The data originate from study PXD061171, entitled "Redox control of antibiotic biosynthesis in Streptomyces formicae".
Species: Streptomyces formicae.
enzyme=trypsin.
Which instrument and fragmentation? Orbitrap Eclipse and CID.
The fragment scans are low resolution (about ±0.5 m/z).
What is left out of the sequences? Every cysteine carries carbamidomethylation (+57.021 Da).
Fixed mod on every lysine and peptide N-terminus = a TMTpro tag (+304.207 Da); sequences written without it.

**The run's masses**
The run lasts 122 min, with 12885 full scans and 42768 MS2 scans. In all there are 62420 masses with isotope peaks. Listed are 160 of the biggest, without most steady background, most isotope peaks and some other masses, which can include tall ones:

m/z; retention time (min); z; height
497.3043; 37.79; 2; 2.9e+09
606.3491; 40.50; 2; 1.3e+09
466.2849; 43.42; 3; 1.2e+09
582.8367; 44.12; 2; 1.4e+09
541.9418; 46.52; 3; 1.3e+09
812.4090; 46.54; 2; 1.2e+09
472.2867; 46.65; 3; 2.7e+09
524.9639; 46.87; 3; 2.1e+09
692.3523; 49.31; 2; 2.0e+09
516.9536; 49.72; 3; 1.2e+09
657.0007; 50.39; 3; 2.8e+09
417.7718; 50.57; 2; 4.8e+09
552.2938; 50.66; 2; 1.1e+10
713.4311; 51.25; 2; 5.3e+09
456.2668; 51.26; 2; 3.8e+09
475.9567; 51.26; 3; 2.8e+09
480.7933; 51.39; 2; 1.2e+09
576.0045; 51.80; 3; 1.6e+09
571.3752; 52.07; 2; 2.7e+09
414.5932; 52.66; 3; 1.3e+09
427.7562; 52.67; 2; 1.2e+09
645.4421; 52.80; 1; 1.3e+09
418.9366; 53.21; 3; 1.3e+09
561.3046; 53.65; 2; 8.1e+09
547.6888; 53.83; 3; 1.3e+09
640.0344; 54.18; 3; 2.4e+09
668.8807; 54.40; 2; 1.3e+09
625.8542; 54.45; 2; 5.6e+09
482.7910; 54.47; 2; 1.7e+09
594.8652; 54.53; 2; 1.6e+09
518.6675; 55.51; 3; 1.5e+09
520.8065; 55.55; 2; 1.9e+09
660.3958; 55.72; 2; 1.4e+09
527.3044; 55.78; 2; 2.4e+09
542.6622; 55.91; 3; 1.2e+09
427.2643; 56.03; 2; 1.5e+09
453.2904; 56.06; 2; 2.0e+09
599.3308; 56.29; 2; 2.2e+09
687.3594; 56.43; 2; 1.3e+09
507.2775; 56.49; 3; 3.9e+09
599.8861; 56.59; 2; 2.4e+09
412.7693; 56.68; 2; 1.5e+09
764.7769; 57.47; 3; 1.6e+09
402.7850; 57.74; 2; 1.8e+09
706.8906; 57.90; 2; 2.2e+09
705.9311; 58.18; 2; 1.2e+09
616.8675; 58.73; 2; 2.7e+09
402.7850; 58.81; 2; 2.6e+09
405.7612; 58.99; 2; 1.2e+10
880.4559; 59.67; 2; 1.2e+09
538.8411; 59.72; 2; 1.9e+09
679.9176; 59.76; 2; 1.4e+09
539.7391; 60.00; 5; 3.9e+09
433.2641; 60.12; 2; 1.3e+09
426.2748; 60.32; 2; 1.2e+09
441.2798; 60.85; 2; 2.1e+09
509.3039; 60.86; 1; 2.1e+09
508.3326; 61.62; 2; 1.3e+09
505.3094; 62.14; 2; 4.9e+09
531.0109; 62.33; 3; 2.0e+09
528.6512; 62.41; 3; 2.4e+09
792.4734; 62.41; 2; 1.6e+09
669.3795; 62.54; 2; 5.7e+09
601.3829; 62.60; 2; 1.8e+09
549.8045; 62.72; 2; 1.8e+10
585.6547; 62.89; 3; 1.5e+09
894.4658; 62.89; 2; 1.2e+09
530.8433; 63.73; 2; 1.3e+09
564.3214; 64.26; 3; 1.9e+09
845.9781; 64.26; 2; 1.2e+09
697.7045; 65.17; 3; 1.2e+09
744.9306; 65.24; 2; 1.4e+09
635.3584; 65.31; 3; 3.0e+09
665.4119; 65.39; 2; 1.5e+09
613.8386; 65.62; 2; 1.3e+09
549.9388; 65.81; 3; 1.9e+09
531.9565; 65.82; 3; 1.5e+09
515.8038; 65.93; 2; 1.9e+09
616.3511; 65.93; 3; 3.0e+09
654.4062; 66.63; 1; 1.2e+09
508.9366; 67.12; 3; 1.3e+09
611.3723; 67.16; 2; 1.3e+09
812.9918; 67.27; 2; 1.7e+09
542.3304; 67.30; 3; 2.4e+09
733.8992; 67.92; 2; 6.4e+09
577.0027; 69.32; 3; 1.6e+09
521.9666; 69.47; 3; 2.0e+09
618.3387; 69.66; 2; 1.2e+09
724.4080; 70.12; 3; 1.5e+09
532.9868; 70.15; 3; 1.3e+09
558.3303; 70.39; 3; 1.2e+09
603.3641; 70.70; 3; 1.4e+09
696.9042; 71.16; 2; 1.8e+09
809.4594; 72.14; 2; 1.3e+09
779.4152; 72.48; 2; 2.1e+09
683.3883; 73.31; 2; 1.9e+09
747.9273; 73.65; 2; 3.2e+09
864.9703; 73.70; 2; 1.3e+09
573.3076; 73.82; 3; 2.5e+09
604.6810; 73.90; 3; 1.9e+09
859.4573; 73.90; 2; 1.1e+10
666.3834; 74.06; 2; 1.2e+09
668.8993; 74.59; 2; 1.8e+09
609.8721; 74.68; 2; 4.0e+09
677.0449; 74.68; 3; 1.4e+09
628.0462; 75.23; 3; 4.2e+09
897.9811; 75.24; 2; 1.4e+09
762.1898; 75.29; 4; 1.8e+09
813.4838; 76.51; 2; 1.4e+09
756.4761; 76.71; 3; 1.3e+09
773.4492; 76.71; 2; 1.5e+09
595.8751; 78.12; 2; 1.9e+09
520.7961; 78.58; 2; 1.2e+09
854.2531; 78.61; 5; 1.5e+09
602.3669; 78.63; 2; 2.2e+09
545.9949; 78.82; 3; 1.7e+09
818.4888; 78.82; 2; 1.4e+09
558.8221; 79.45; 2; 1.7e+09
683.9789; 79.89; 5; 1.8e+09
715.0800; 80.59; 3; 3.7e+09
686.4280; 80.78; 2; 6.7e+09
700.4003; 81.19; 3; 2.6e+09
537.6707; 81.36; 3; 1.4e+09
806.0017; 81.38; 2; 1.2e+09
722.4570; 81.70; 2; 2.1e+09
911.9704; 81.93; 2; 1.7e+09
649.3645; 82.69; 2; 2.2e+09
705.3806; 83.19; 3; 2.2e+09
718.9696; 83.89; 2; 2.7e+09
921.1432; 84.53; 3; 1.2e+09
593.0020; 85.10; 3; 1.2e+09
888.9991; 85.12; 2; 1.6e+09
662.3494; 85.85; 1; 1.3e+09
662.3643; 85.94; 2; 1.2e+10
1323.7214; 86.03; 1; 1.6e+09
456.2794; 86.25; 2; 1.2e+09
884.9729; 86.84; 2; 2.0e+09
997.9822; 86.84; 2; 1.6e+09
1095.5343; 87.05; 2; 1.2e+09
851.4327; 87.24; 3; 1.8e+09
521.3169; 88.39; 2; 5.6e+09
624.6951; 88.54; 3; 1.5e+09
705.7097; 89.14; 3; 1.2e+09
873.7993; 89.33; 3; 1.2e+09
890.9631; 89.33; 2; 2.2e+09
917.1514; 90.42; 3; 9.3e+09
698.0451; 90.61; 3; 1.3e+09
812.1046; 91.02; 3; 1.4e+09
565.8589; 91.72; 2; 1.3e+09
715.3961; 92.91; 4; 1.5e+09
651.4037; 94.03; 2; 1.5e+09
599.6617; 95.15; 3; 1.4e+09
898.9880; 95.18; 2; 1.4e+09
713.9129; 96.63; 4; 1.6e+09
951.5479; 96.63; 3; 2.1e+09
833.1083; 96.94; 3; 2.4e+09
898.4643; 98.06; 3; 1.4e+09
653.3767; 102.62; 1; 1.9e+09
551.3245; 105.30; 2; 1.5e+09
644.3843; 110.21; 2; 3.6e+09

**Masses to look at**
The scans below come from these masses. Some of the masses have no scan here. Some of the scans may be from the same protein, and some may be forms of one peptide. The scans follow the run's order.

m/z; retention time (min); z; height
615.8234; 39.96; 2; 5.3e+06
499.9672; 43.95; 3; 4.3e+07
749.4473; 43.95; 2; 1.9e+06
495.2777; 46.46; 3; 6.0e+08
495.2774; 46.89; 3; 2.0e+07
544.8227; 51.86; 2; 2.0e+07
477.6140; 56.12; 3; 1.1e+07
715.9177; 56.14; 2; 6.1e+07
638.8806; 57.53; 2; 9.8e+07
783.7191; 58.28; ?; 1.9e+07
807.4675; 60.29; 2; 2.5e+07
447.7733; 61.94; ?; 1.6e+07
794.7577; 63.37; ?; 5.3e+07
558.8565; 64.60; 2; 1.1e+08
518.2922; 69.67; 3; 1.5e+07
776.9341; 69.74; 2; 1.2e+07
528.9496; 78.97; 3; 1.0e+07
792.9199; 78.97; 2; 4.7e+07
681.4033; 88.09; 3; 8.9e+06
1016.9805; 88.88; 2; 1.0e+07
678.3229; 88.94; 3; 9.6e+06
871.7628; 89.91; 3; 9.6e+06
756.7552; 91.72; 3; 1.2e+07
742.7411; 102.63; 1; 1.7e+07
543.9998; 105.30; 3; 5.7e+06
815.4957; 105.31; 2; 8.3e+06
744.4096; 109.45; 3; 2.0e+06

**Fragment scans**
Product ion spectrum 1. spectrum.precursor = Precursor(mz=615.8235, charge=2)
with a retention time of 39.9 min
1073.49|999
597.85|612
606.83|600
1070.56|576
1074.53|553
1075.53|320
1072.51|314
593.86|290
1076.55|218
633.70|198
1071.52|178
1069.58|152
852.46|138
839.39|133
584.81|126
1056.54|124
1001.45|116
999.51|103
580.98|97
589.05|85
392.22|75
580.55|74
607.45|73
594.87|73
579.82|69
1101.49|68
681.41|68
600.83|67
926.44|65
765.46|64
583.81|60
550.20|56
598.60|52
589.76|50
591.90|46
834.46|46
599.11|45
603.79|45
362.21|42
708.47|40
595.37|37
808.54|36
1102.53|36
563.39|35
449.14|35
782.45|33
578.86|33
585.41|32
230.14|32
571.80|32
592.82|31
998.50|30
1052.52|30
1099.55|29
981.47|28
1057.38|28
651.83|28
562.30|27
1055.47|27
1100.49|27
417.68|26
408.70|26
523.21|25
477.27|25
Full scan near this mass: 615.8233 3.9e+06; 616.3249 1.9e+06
Proposed sequence: SGTGTGSFGR [almost certain, 99%]
Protein: Putative ATP-dependent RNA helicase (KY5_3872c, A0A291QAR1)
Explained peaks: 362.21 y(3)-NH3, 392.22 b(1), 523.21 y(5), 606.83 precursor-H2O^2, 681.41 y(7), 708.47 b(5), 765.46 b(6), 782.45 y(8), 834.46 b(7)-H2O, 839.39 y(9), 852.46 b(7), 981.47 b(8)-H2O, 999.51 b(8), 1056.54 b(9), 1057.38 b(9) isotope

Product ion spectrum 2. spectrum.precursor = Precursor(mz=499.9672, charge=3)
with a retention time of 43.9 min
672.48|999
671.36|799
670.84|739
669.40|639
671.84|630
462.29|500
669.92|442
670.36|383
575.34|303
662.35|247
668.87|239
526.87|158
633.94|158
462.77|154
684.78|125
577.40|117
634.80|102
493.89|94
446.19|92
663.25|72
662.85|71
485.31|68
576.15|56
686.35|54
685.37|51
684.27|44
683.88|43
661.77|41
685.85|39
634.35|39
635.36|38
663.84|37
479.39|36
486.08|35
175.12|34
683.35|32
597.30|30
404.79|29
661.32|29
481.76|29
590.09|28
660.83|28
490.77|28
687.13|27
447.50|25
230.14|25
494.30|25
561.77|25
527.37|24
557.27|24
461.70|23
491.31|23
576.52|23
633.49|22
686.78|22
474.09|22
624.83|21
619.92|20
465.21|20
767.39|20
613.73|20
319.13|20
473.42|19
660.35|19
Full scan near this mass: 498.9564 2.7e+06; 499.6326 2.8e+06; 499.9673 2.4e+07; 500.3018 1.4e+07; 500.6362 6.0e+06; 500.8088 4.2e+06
Proposed sequence: AKDETLGR [almost certain, 99%]
Protein: non-specific serine/threonine protein kinase (KY5_4862, A0A291QDJ8)
Explained peaks: 175.12 y(1), 446.19 y(4), 462.29 b(3)^2, 493.89 precursor-H2O^3, 526.87 b(4)^2, 575.34 y(5), 576.15 y(5) isotope, 577.40 b(5)^2, 633.94 b(6)^2, 662.35 b(7)^2

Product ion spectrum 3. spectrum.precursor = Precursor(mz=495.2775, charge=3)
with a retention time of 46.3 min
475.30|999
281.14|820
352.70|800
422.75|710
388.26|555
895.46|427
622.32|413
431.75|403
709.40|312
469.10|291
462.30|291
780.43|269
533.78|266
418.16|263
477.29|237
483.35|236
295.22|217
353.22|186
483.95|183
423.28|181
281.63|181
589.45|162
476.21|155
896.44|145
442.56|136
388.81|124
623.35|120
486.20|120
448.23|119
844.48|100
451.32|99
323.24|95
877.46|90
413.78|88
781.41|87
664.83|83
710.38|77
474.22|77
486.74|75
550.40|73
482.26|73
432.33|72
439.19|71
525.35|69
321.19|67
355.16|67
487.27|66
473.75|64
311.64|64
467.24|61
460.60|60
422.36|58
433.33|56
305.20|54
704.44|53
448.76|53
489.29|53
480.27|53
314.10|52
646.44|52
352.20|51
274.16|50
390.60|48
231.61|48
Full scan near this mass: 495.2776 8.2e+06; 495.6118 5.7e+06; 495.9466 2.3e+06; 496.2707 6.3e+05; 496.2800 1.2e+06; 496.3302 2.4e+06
Proposed sequence: AVAATGSFSAAAR [less likely, 35%]
Protein: LysR family transcriptional regulator (J4032_04100, A0ABY3WE13), if the peptide is right
Explained peaks: 311.64 y(6)^2, 355.16 y(7)^2, 388.26 y(4), 422.75 b(7)-H2O^2, 431.75 b(7)^2, 475.30 y(5) or b(2), 589.45 a(4), 622.32 y(6), 623.35 y(6) isotope, 646.44 b(12)-H2O^2, 709.40 y(7), 710.38 y(7) isotope, 844.48 b(7)-H2O

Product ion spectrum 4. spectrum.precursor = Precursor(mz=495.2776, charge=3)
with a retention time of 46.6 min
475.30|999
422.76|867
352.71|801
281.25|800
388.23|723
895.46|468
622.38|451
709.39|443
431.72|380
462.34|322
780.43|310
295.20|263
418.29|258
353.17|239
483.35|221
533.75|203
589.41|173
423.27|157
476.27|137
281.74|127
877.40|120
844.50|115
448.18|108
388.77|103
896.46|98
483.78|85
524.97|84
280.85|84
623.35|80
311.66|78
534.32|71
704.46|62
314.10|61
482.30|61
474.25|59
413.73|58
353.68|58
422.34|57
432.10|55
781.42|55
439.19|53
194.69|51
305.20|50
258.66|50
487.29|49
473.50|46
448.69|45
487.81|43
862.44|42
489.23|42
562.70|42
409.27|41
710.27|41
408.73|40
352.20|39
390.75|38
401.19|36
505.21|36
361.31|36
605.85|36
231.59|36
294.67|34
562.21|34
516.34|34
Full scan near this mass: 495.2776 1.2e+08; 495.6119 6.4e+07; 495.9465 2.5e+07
Proposed sequence: unidentified

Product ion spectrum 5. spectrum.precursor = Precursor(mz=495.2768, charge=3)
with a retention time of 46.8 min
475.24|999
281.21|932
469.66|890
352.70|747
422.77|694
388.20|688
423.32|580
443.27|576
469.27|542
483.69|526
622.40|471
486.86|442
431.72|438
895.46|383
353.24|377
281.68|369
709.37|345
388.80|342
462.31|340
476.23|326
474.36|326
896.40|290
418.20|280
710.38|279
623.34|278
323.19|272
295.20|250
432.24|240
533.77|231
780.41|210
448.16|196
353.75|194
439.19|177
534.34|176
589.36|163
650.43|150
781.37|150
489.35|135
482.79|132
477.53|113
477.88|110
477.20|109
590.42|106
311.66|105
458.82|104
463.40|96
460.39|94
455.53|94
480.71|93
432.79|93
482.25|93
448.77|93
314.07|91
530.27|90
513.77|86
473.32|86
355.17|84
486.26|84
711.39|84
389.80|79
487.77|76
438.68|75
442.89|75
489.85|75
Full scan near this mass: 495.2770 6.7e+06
Proposed sequence: AVAATGSFSAAAR [less likely, 35%]
Protein: LysR family transcriptional regulator (J4032_04100, A0ABY3WE13), if the peptide is right
Explained peaks: 311.66 y(6)^2, 355.17 y(7)^2, 388.20 y(4), 422.77 b(7)-H2O^2, 431.72 b(7)^2, 469.66 y(10)^2, 475.24 y(5), 476.23 y(5) isotope, 489.35 precursor-H2O^3, 589.36 a(4), 622.40 y(6), 709.37 y(7)

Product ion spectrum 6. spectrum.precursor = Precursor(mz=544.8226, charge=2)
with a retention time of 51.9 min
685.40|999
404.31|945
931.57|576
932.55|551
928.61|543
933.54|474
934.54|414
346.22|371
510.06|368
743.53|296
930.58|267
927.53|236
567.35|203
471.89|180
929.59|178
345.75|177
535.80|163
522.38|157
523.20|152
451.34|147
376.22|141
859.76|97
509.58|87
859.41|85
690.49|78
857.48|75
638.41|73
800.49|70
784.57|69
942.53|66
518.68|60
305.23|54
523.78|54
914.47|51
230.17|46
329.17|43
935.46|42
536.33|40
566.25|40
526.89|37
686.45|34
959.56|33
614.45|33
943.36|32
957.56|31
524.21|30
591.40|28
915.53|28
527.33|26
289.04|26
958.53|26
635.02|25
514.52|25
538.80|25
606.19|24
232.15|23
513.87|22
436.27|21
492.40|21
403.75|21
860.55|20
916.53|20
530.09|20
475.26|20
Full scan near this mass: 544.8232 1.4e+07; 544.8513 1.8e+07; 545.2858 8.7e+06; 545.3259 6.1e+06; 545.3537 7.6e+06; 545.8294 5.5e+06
Proposed sequence: VPLEGGGR [almost certain, 98%]
Protein: DUF3117 domain-containing protein (J4032_06065, A0ABY3WHQ3)
Explained peaks: 232.15 y(2), 289.04 y(3), 329.17 y(4)-NH3, 346.22 y(4), 376.22 a(1), 404.31 b(1), 475.26 y(5), 535.80 precursor-H2O^2, 614.45 b(3), 685.40 y(7), 686.45 y(7) isotope, 743.53 b(4), 800.49 b(5), 857.48 b(6), 914.47 b(7), 915.53 b(7) isotope

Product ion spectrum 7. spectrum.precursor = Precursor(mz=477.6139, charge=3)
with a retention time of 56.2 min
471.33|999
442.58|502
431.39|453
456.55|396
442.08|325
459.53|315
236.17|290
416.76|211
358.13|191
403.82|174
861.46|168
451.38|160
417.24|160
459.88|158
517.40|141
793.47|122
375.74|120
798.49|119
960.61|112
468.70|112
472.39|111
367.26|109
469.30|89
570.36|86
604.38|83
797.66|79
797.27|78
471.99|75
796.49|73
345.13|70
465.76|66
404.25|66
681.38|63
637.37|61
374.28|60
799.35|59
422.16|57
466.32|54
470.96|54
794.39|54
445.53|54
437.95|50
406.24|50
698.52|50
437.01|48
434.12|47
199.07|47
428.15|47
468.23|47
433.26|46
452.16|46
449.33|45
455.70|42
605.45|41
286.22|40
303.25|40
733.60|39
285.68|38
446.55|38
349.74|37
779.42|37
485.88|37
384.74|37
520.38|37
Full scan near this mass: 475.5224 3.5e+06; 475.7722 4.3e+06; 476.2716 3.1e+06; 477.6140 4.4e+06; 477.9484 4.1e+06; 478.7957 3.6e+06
Proposed sequence: LVSEQVPAGAR [almost certain, 99%]
Protein: 4-nitrophenylphosphatase (KY5_1691c, A0A291Q4T3)
Explained peaks: 236.17 y(5)^2, 285.68 y(6)^2, 303.25 y(3), 349.74 y(7)^2, 367.26 b(4)^2, 374.28 y(4), 431.39 b(5)^2, 471.33 y(5), 517.40 b(2), 570.36 y(6), 604.38 b(3), 605.45 b(3) isotope, 681.38 y(7)-NH3, 698.52 y(7), 733.60 b(4), 861.46 b(5), 960.61 b(6)

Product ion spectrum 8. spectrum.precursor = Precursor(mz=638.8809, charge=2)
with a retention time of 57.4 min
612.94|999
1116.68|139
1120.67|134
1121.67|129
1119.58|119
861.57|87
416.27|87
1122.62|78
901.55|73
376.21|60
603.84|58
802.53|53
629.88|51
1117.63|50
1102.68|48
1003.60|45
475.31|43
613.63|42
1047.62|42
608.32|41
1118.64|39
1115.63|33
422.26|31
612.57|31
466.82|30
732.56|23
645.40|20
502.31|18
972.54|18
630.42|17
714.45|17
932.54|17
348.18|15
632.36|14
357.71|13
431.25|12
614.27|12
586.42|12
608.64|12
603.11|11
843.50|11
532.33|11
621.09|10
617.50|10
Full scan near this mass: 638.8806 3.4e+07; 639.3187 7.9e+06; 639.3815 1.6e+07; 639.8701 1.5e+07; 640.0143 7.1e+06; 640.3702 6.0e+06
Proposed sequence: AVGLSEAAVR [almost certain, 99%]
Protein: Transcriptional regulator, AsnC family (KY5_5810c, A0A291QGZ3)
Explained peaks: 376.21 b(1), 416.27 y(4), 475.31 b(2), 629.88 precursor-H2O^2, 645.40 b(4), 714.45 b(5)-H2O, 732.56 b(5), 802.53 y(8), 843.50 b(6)-H2O, 861.57 b(6), 901.55 y(9), 932.54 b(7), 1003.60 b(8), 1102.68 b(9)

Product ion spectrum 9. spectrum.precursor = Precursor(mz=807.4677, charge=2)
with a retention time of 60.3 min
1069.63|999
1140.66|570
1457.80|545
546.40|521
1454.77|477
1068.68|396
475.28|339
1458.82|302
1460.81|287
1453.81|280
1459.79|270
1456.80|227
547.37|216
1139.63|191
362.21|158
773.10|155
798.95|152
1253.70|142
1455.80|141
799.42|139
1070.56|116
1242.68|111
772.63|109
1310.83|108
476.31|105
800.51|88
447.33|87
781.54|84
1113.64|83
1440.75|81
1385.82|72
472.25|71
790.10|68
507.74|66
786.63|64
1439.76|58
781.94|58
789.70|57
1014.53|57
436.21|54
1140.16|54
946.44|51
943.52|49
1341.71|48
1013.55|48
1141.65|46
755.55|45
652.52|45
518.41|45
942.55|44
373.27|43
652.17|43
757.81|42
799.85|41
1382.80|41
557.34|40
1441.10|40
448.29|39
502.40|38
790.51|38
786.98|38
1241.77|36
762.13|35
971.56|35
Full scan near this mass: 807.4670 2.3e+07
Proposed sequence: GIAPGNGAAVEVVR [almost certain, 99%]
Protein: 4-nitrophenylphosphatase (KY5_1691c, A0A291Q4T3)
Explained peaks: 362.21 b(1), 373.27 y(3), 447.33 a(2), 475.28 b(2), 476.31 b(2) isotope, 502.40 y(4), 518.41 a(3), 546.40 b(3), 547.37 b(3) isotope, 786.63 a(6), 799.42 precursor-NH3^2, 800.51 y(8), 942.55 b(8), 971.56 y(10), 1013.55 b(9), 1068.68 y(11), 1139.63 y(12), 1241.77 b(11), 1439.76 b(13)

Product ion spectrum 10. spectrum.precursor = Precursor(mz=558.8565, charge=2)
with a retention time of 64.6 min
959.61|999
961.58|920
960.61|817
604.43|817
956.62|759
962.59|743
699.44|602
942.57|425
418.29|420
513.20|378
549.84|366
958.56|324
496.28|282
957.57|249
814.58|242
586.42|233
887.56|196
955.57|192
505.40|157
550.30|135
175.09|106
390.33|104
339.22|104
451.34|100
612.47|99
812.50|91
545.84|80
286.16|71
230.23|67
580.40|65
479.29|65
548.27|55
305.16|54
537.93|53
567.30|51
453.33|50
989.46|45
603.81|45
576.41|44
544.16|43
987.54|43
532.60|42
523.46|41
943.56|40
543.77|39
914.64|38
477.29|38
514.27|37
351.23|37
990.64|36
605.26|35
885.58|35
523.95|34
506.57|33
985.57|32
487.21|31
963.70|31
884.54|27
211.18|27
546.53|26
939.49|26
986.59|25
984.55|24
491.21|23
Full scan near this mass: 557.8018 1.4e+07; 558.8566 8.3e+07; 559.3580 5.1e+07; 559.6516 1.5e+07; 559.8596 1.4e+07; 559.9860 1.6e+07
Proposed sequence: LSVPLQR [almost certain, 99%]
Protein: Integral membrane protein (KY5_3601c, A0A291QAA5)
Explained peaks: 175.09 y(1), 286.16 y(2)-NH3, 390.33 a(1), 418.29 b(1), 477.29 a(2), 496.28 y(4)-NH3, 505.40 b(2), 506.57 b(2) isotope, 513.20 y(4), 514.27 y(4) isotope, 549.84 precursor-H2O^2, 576.41 a(3), 586.42 b(3)-H2O, 604.43 b(3), 605.26 b(3) isotope, 612.47 y(5), 699.44 y(6), 814.58 b(5), 914.64 a(6), 942.57 b(6), 943.56 b(6) isotope

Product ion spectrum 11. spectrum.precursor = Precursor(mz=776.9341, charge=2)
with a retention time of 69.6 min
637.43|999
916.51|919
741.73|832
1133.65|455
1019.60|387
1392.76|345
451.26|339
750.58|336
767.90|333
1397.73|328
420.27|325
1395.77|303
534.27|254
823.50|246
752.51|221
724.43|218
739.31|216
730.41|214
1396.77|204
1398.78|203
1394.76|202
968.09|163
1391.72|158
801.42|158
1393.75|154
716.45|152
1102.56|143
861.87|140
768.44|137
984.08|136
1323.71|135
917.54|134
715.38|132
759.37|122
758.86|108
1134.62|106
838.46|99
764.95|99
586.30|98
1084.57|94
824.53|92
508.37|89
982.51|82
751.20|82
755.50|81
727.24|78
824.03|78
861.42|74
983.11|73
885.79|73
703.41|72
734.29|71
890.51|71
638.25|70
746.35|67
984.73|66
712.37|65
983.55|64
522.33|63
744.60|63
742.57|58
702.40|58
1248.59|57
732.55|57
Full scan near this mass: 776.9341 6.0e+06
Proposed sequence: DNPVADWK [almost certain, 99%]
Protein: non-specific serine/threonine protein kinase (KY5_4862, A0A291QDJ8)
Explained peaks: 420.27 b(1), 451.26 y(1), 534.27 b(2), 637.43 y(2), 638.25 y(2) isotope, 702.40 a(4), 712.37 b(4)-H2O, 730.41 b(4), 752.51 y(3), 767.90 precursor-H2O^2, 801.42 b(5), 823.50 y(4), 916.51 b(6), 917.54 b(6) isotope, 1019.60 y(6), 1084.57 b(7)-H2O, 1102.56 b(7), 1133.65 y(7), 1134.62 y(7) isotope

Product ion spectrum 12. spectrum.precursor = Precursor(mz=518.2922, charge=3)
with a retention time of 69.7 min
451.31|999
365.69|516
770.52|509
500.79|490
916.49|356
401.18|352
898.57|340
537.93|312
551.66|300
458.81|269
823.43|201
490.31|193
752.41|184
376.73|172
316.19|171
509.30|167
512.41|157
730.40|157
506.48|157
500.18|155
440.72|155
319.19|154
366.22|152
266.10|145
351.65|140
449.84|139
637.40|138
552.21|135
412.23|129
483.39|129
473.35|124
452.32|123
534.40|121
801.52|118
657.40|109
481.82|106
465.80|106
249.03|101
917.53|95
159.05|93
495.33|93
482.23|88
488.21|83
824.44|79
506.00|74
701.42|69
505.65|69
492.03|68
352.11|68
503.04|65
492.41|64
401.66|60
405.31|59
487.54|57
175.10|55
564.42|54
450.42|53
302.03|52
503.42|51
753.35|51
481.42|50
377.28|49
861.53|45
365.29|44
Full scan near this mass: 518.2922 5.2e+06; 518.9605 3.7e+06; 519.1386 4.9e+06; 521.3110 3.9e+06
The same neutral mass as scan 11, in a different charge state and at about the same time. The peaks in common include that scan's b(2), b(4), b(5), b(6), y(1), y(2), y(3) and y(4).
Proposed sequence: DNPVADWK [almost certain, 99%]
Protein: non-specific serine/threonine protein kinase (KY5_4862, A0A291QDJ8)
Explained peaks: 159.05 Imm-W, 319.19 y(2)^2, 365.69 b(4)^2, 376.73 y(3)^2, 401.18 b(5)^2, 412.23 y(4)^2, 449.84 b(6)-H2O^2, 451.31 y(1), 452.32 y(1) isotope, 458.81 b(6)^2, 512.41 precursor-H2O^3, 534.40 b(2), 551.66 b(7)^2, 637.40 y(2), 730.40 b(4), 752.41 y(3), 753.35 y(3) isotope, 801.52 b(5), 823.43 y(4), 824.44 y(4) isotope, 916.49 b(6), 917.53 b(6) isotope

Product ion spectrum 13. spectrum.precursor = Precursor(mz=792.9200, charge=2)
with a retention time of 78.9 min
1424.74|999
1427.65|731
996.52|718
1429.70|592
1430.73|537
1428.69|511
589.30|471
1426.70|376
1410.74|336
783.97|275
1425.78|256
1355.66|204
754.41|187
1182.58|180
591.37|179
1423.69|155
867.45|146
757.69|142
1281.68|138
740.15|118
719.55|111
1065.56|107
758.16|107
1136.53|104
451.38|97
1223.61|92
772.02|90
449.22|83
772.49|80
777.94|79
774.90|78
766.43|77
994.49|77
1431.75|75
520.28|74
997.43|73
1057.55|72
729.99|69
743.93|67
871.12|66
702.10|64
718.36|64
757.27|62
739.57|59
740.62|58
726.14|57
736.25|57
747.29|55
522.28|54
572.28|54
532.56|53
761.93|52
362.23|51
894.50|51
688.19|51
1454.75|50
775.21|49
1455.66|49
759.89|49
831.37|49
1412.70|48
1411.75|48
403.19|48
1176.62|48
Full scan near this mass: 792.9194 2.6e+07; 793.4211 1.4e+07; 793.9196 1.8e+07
Proposed sequence: GSAAYLEWVER [almost certain, 99%]
Protein: Periplasmic divalent cation tolerance protein cutA (KY5_2533c, A0A291Q745)
Explained peaks: 362.23 b(1), 403.19 y(3), 449.22 b(2), 520.28 b(3), 572.28 y(4)-NH3, 589.30 y(4), 591.37 b(4), 718.36 y(5), 754.41 b(5), 783.97 precursor-H2O^2, 831.37 y(6), 867.45 b(6), 994.49 y(7), 996.52 b(7), 997.43 b(7) isotope, 1065.56 y(8), 1136.53 y(9), 1182.58 b(8), 1223.61 y(10), 1281.68 b(9), 1410.74 b(10), 1411.75 b(10) isotope

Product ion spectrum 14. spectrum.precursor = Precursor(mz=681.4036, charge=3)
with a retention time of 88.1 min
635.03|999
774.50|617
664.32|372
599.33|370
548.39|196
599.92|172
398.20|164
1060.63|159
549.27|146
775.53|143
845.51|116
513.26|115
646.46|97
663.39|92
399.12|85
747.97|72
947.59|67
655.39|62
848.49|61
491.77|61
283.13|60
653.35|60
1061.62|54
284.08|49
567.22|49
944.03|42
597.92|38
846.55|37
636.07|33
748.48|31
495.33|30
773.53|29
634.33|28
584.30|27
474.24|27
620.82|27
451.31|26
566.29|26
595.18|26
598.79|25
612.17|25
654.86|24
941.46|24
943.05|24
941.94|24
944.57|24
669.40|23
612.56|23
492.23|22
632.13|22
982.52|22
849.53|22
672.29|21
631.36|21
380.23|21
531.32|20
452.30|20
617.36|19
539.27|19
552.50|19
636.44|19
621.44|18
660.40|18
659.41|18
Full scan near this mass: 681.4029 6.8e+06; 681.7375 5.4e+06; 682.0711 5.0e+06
Proposed sequence: ALLMDVIHAPEPK [almost certain, 99%]
Protein: non-specific serine/threonine protein kinase (KY5_4862, A0A291QDJ8)
Explained peaks: 451.31 y(1), 474.24 b(6)^2, 491.77 y(6)^2, 548.39 y(2), 597.92 y(8)^2, 599.33 b(8)^2, 635.03 b(9)^2, 646.46 y(9)-H2O^2, 655.39 y(9)^2, 747.97 b(11)^2, 774.50 y(4), 775.53 y(4) isotope, 845.51 y(5), 846.55 y(5) isotope, 848.49 b(5), 849.53 b(5) isotope, 947.59 b(6), 982.52 y(6), 1060.63 b(7), 1061.62 b(7) isotope

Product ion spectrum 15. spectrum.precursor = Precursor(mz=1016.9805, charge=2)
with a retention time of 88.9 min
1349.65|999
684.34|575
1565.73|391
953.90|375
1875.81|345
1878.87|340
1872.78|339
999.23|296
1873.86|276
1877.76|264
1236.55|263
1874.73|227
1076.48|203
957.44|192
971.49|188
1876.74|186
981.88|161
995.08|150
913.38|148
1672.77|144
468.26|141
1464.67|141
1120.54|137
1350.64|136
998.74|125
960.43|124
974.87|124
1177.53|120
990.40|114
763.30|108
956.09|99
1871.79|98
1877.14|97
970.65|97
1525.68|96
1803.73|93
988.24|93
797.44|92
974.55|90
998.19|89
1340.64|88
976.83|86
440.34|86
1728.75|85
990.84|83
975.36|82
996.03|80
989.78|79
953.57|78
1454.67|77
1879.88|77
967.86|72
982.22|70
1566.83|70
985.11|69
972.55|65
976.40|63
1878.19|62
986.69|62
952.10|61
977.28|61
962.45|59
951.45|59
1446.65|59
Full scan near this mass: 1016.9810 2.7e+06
Proposed sequence: YTDLCYGYNAFWR [almost certain, 99%]
Protein: Glycosyltransferase (KY5_1597, A0A291Q548)
Explained peaks: 440.34 a(1), 468.26 b(1), 684.34 b(3), 797.44 b(4), 913.38 y(7), 957.44 b(5), 1076.48 y(8), 1120.54 b(6), 1177.53 b(7), 1236.55 y(9), 1340.64 b(8), 1349.65 y(10), 1350.64 y(10) isotope, 1446.65 y(11)-H2O, 1454.67 b(9), 1464.67 y(11), 1525.68 b(10), 1565.73 y(12), 1566.83 y(12) isotope, 1672.77 b(11)

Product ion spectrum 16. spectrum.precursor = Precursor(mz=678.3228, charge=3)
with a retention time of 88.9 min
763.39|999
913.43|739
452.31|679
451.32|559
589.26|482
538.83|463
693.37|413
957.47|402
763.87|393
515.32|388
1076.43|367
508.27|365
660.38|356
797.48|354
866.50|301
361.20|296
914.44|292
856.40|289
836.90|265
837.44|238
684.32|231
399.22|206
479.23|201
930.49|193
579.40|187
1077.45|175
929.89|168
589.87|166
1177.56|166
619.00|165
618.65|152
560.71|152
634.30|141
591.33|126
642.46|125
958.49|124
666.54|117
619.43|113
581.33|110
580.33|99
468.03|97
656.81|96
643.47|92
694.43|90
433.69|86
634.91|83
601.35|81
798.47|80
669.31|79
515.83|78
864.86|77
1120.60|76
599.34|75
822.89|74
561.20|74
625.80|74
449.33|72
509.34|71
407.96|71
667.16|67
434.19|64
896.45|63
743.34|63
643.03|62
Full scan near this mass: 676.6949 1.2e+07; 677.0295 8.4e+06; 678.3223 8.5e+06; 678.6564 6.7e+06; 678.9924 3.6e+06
The same neutral mass as scan 15, in a different charge state and at about the same time. Shared peaks include that scan's b(3), b(4), b(5), b(6), b(7), y(7) and y(8).
Proposed sequence: YTDLCYGYNAFWR [almost certain, 99%]
Protein: Glycosyltransferase (KY5_1597, A0A291Q548)
Explained peaks: 361.20 y(2), 508.27 y(3), 509.34 y(3) isotope, 538.83 y(8)^2, 560.71 b(6)^2, 579.40 y(4), 589.26 b(7)^2, 619.00 y(9)^2, 684.32 b(3), 693.37 y(5), 694.43 y(5) isotope, 763.39 b(10)^2, 797.48 b(4), 798.47 b(4) isotope, 836.90 b(11)^2, 856.40 y(6), 896.45 y(7)-NH3, 913.43 y(7), 914.44 y(7) isotope, 929.89 b(12)^2, 957.47 b(5), 958.49 b(5) isotope, 1076.43 y(8), 1077.45 y(8) isotope, 1120.60 b(6), 1177.56 b(7)

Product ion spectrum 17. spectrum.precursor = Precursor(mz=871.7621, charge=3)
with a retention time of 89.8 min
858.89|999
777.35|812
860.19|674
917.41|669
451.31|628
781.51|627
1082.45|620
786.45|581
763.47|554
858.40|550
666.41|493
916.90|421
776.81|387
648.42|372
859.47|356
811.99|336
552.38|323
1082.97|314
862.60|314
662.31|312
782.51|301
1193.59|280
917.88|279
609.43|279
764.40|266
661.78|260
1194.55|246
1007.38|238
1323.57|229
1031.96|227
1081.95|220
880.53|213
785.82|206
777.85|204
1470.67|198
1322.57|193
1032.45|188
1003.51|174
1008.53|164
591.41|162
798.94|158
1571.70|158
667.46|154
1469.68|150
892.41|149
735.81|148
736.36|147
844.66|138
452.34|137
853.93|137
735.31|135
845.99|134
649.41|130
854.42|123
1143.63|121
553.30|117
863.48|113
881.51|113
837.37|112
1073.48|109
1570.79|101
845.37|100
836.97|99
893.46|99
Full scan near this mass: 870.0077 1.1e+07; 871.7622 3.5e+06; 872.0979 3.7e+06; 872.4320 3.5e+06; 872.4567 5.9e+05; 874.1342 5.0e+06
Proposed sequence: DWNTADWEFTYVDGGTK [almost certain, 99%]
Protein: non-specific serine/threonine protein kinase (KY5_4862, A0A291QDJ8)
Explained peaks: 451.31 y(1), 452.34 y(1) isotope, 552.38 y(2), 553.30 y(2) isotope, 591.41 y(3)-H2O, 609.43 y(3), 648.42 y(4)-H2O, 661.78 b(8)^2, 666.41 y(4), 667.46 y(4) isotope, 735.31 b(9)^2, 763.47 y(5)-H2O, 776.81 b(10)-H2O^2, 781.51 y(5), 782.51 y(5) isotope, 785.82 b(10)^2, 858.40 b(11)-H2O^2, 880.53 y(6), 881.51 y(6) isotope, 892.41 b(5), 893.46 b(5) isotope, 917.41 b(12)^2, 1007.38 b(6), 1008.53 b(6) isotope, 1082.45 b(16)^2, 1193.59 b(7), 1194.55 b(7) isotope, 1322.57 b(8), 1469.68 b(9), 1570.79 b(10)

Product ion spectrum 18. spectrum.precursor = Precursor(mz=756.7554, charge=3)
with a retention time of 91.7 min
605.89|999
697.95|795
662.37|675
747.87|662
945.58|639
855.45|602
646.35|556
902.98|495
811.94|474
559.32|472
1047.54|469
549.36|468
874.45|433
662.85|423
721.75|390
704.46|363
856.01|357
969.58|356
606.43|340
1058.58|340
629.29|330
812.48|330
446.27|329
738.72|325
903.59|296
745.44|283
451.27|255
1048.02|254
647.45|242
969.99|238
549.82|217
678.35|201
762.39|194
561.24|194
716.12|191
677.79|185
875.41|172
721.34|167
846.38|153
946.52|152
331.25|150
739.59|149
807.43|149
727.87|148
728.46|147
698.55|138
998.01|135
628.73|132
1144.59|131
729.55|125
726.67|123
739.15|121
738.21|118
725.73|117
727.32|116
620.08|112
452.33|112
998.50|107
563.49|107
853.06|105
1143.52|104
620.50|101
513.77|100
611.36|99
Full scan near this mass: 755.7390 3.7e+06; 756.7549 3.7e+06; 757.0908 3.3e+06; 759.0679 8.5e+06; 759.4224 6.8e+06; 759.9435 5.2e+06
Proposed sequence: HLLDADGALLAEVSIDGVR [almost certain, 99%]
Protein: Adenylate cyclase (KY5_2720c, A0A291Q860)
Explained peaks: 331.25 y(3), 446.27 y(4), 513.77 b(7)^2, 549.36 b(8)^2, 559.32 y(5), 605.89 b(9)^2, 646.35 y(6), 647.45 y(6) isotope, 662.37 b(10)^2, 697.95 b(11)^2, 745.44 y(7), 762.39 b(12)^2, 811.94 b(13)^2, 855.45 b(14)^2, 874.45 y(8), 875.41 y(8) isotope, 945.58 y(9), 946.52 y(9) isotope, 969.99 b(16)^2, 998.01 b(17)^2, 1047.54 b(18)^2, 1058.58 y(10)

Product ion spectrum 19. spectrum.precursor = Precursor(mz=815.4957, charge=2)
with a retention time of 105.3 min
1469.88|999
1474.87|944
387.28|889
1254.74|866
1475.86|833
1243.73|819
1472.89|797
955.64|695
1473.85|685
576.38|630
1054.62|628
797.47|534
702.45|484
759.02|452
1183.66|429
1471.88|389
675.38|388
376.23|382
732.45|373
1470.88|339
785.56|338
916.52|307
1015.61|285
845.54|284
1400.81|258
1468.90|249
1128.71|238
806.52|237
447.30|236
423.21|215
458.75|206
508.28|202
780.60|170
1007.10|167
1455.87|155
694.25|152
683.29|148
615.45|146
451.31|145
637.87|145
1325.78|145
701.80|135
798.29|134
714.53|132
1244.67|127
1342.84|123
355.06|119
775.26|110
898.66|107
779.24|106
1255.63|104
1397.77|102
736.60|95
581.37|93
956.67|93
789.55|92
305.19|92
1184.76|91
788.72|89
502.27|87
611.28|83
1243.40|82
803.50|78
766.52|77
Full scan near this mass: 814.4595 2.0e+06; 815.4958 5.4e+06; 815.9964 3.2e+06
Proposed sequence: AAEVGLAVLDVLR [almost certain, 99%]
Protein: non-specific serine/threonine protein kinase (KY5_4862, A0A291QDJ8)
Explained peaks: 376.23 b(1), 387.28 y(3), 447.30 b(2), 502.27 y(4), 576.38 b(3), 615.45 y(5), 675.38 b(4), 714.53 y(6), 732.45 b(5), 785.56 y(7), 806.52 precursor-H2O^2, 845.54 b(6), 898.66 y(8), 916.52 b(7), 955.64 y(9), 956.67 y(9) isotope, 1015.61 b(8), 1054.62 y(10), 1128.71 b(9), 1183.66 y(11), 1184.76 y(11) isotope, 1243.73 b(10), 1244.67 b(10) isotope, 1254.74 y(12), 1255.63 y(12) isotope, 1342.84 b(11), 1455.87 b(12)

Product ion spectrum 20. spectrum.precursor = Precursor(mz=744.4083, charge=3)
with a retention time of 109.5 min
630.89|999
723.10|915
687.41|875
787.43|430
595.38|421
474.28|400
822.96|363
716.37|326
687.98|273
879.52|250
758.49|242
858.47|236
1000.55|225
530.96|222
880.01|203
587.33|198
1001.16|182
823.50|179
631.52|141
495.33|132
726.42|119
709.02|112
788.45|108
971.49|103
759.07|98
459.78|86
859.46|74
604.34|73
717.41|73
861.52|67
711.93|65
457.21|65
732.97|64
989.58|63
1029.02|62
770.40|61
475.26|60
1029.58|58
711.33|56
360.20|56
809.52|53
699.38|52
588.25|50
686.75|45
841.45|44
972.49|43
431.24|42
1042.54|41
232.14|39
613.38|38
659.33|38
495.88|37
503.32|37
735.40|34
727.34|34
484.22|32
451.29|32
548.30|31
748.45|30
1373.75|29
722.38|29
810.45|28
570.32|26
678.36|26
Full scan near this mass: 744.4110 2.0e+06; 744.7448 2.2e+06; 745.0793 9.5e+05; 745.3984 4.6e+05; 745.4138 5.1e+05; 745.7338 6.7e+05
Proposed sequence: CVALLGAAEAIAAELNQGR [almost certain, 99%]
Protein: Transcriptional regulator, TetR family (KY5_7273c, A0A291QKR8)
Explained peaks: 232.14 y(2), 360.20 y(3), 457.21 y(4)-NH3, 459.78 b(6)^2, 474.28 y(4), 475.26 y(4) isotope, 495.33 b(7)^2, 530.96 b(8)^2, 570.32 y(5)-NH3, 587.33 y(5), 588.25 y(5) isotope, 595.38 b(9)^2, 630.89 b(10)^2, 678.36 b(11)-H2O^2, 687.41 b(11)^2, 699.38 y(6)-NH3, 716.37 y(6), 717.41 y(6) isotope, 723.10 b(12)^2, 748.45 b(4), 758.49 b(13)^2, 770.40 y(7)-NH3, 787.43 y(7), 788.45 y(7) isotope, 822.96 b(14)^2, 841.45 y(8)-NH3, 858.47 y(8), 859.46 y(8) isotope, 861.52 b(5), 879.52 b(15)^2, 971.49 y(9), 972.49 y(9) isotope, 989.58 b(7), 1000.55 b(17)^2, 1029.02 b(18)^2, 1042.54 y(10), 1373.75 b(11)

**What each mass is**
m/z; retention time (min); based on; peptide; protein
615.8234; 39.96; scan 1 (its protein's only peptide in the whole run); SGTGTGSFGR; Putative ATP-dependent RNA helicase (A0A291QAR1) (rests on one peptide)
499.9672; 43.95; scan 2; AKDETLGR; non-specific serine/threonine protein kinase (A0A291QDJ8)
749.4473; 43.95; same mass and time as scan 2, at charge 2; AKDETLGR; non-specific serine/threonine protein kinase (A0A291QDJ8)
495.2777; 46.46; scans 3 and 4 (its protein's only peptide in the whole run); AVAATGSFSAAAR (only a guess); LysR family transcriptional regulator (A0ABY3WE13), if the peptide is right (rests on one peptide)
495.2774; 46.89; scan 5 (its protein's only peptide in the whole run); AVAATGSFSAAAR (only a guess); LysR family transcriptional regulator (A0ABY3WE13), if the peptide is right (rests on one peptide)
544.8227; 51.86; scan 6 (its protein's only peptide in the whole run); VPLEGGGR; DUF3117 domain-containing protein (A0ABY3WHQ3) (rests on one peptide)
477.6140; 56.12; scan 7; LVSEQVPAGAR; 4-nitrophenylphosphatase (A0A291Q4T3)
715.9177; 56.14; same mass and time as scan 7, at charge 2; LVSEQVPAGAR; 4-nitrophenylphosphatase (A0A291Q4T3)
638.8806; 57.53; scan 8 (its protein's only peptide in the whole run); AVGLSEAAVR; Transcriptional regulator, AsnC family (A0A291QGZ3) (rests on one peptide)
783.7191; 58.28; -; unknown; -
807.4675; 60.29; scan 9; GIAPGNGAAVEVVR; 4-nitrophenylphosphatase (A0A291Q4T3)
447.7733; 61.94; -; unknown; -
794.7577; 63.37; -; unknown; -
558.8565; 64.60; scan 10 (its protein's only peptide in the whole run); LSVPLQR; Integral membrane protein (A0A291QAA5) (rests on one peptide)
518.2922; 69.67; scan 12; DNPVADWK; non-specific serine/threonine protein kinase (A0A291QDJ8)
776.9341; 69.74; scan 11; DNPVADWK; non-specific serine/threonine protein kinase (A0A291QDJ8)
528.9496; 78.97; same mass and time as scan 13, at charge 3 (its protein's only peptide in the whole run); GSAAYLEWVER; Periplasmic divalent cation tolerance protein cutA (A0A291Q745) (rests on one peptide)
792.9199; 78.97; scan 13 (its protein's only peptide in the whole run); GSAAYLEWVER; Periplasmic divalent cation tolerance protein cutA (A0A291Q745) (rests on one peptide)
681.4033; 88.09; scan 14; ALLMDVIHAPEPK; non-specific serine/threonine protein kinase (A0A291QDJ8)
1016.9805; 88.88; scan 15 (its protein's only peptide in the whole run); YTDLCYGYNAFWR; Glycosyltransferase (A0A291Q548) (rests on one peptide)
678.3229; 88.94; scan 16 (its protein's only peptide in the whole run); YTDLCYGYNAFWR; Glycosyltransferase (A0A291Q548) (rests on one peptide)
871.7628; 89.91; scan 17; DWNTADWEFTYVDGGTK; non-specific serine/threonine protein kinase (A0A291QDJ8)
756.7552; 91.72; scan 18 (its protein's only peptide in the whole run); HLLDADGALLAEVSIDGVR; Adenylate cyclase (A0A291Q860) (rests on one peptide)
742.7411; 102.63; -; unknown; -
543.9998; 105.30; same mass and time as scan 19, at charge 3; AAEVGLAVLDVLR; non-specific serine/threonine protein kinase (A0A291QDJ8)
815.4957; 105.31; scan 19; AAEVGLAVLDVLR; non-specific serine/threonine protein kinase (A0A291QDJ8)
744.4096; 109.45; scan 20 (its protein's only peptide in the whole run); CVALLGAAEAIAAELNQGR; Transcriptional regulator, TetR family (A0A291QKR8) (rests on one peptide)

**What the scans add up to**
- Scans 2, 11, 12, 14, 17 and 19: 5 peptides of non-specific serine/threonine protein kinase (KY5_4862, A0A291QDJ8). These scans cover residues 40-47, 127-139, 275-287, 611-618 and 641-657 of its 704 residues.
- Scans 7 and 9: 2 peptides of 4-nitrophenylphosphatase (KY5_1691c, A0A291Q4T3). These scans cover residues 103-113 and 185-198 of its 350 residues.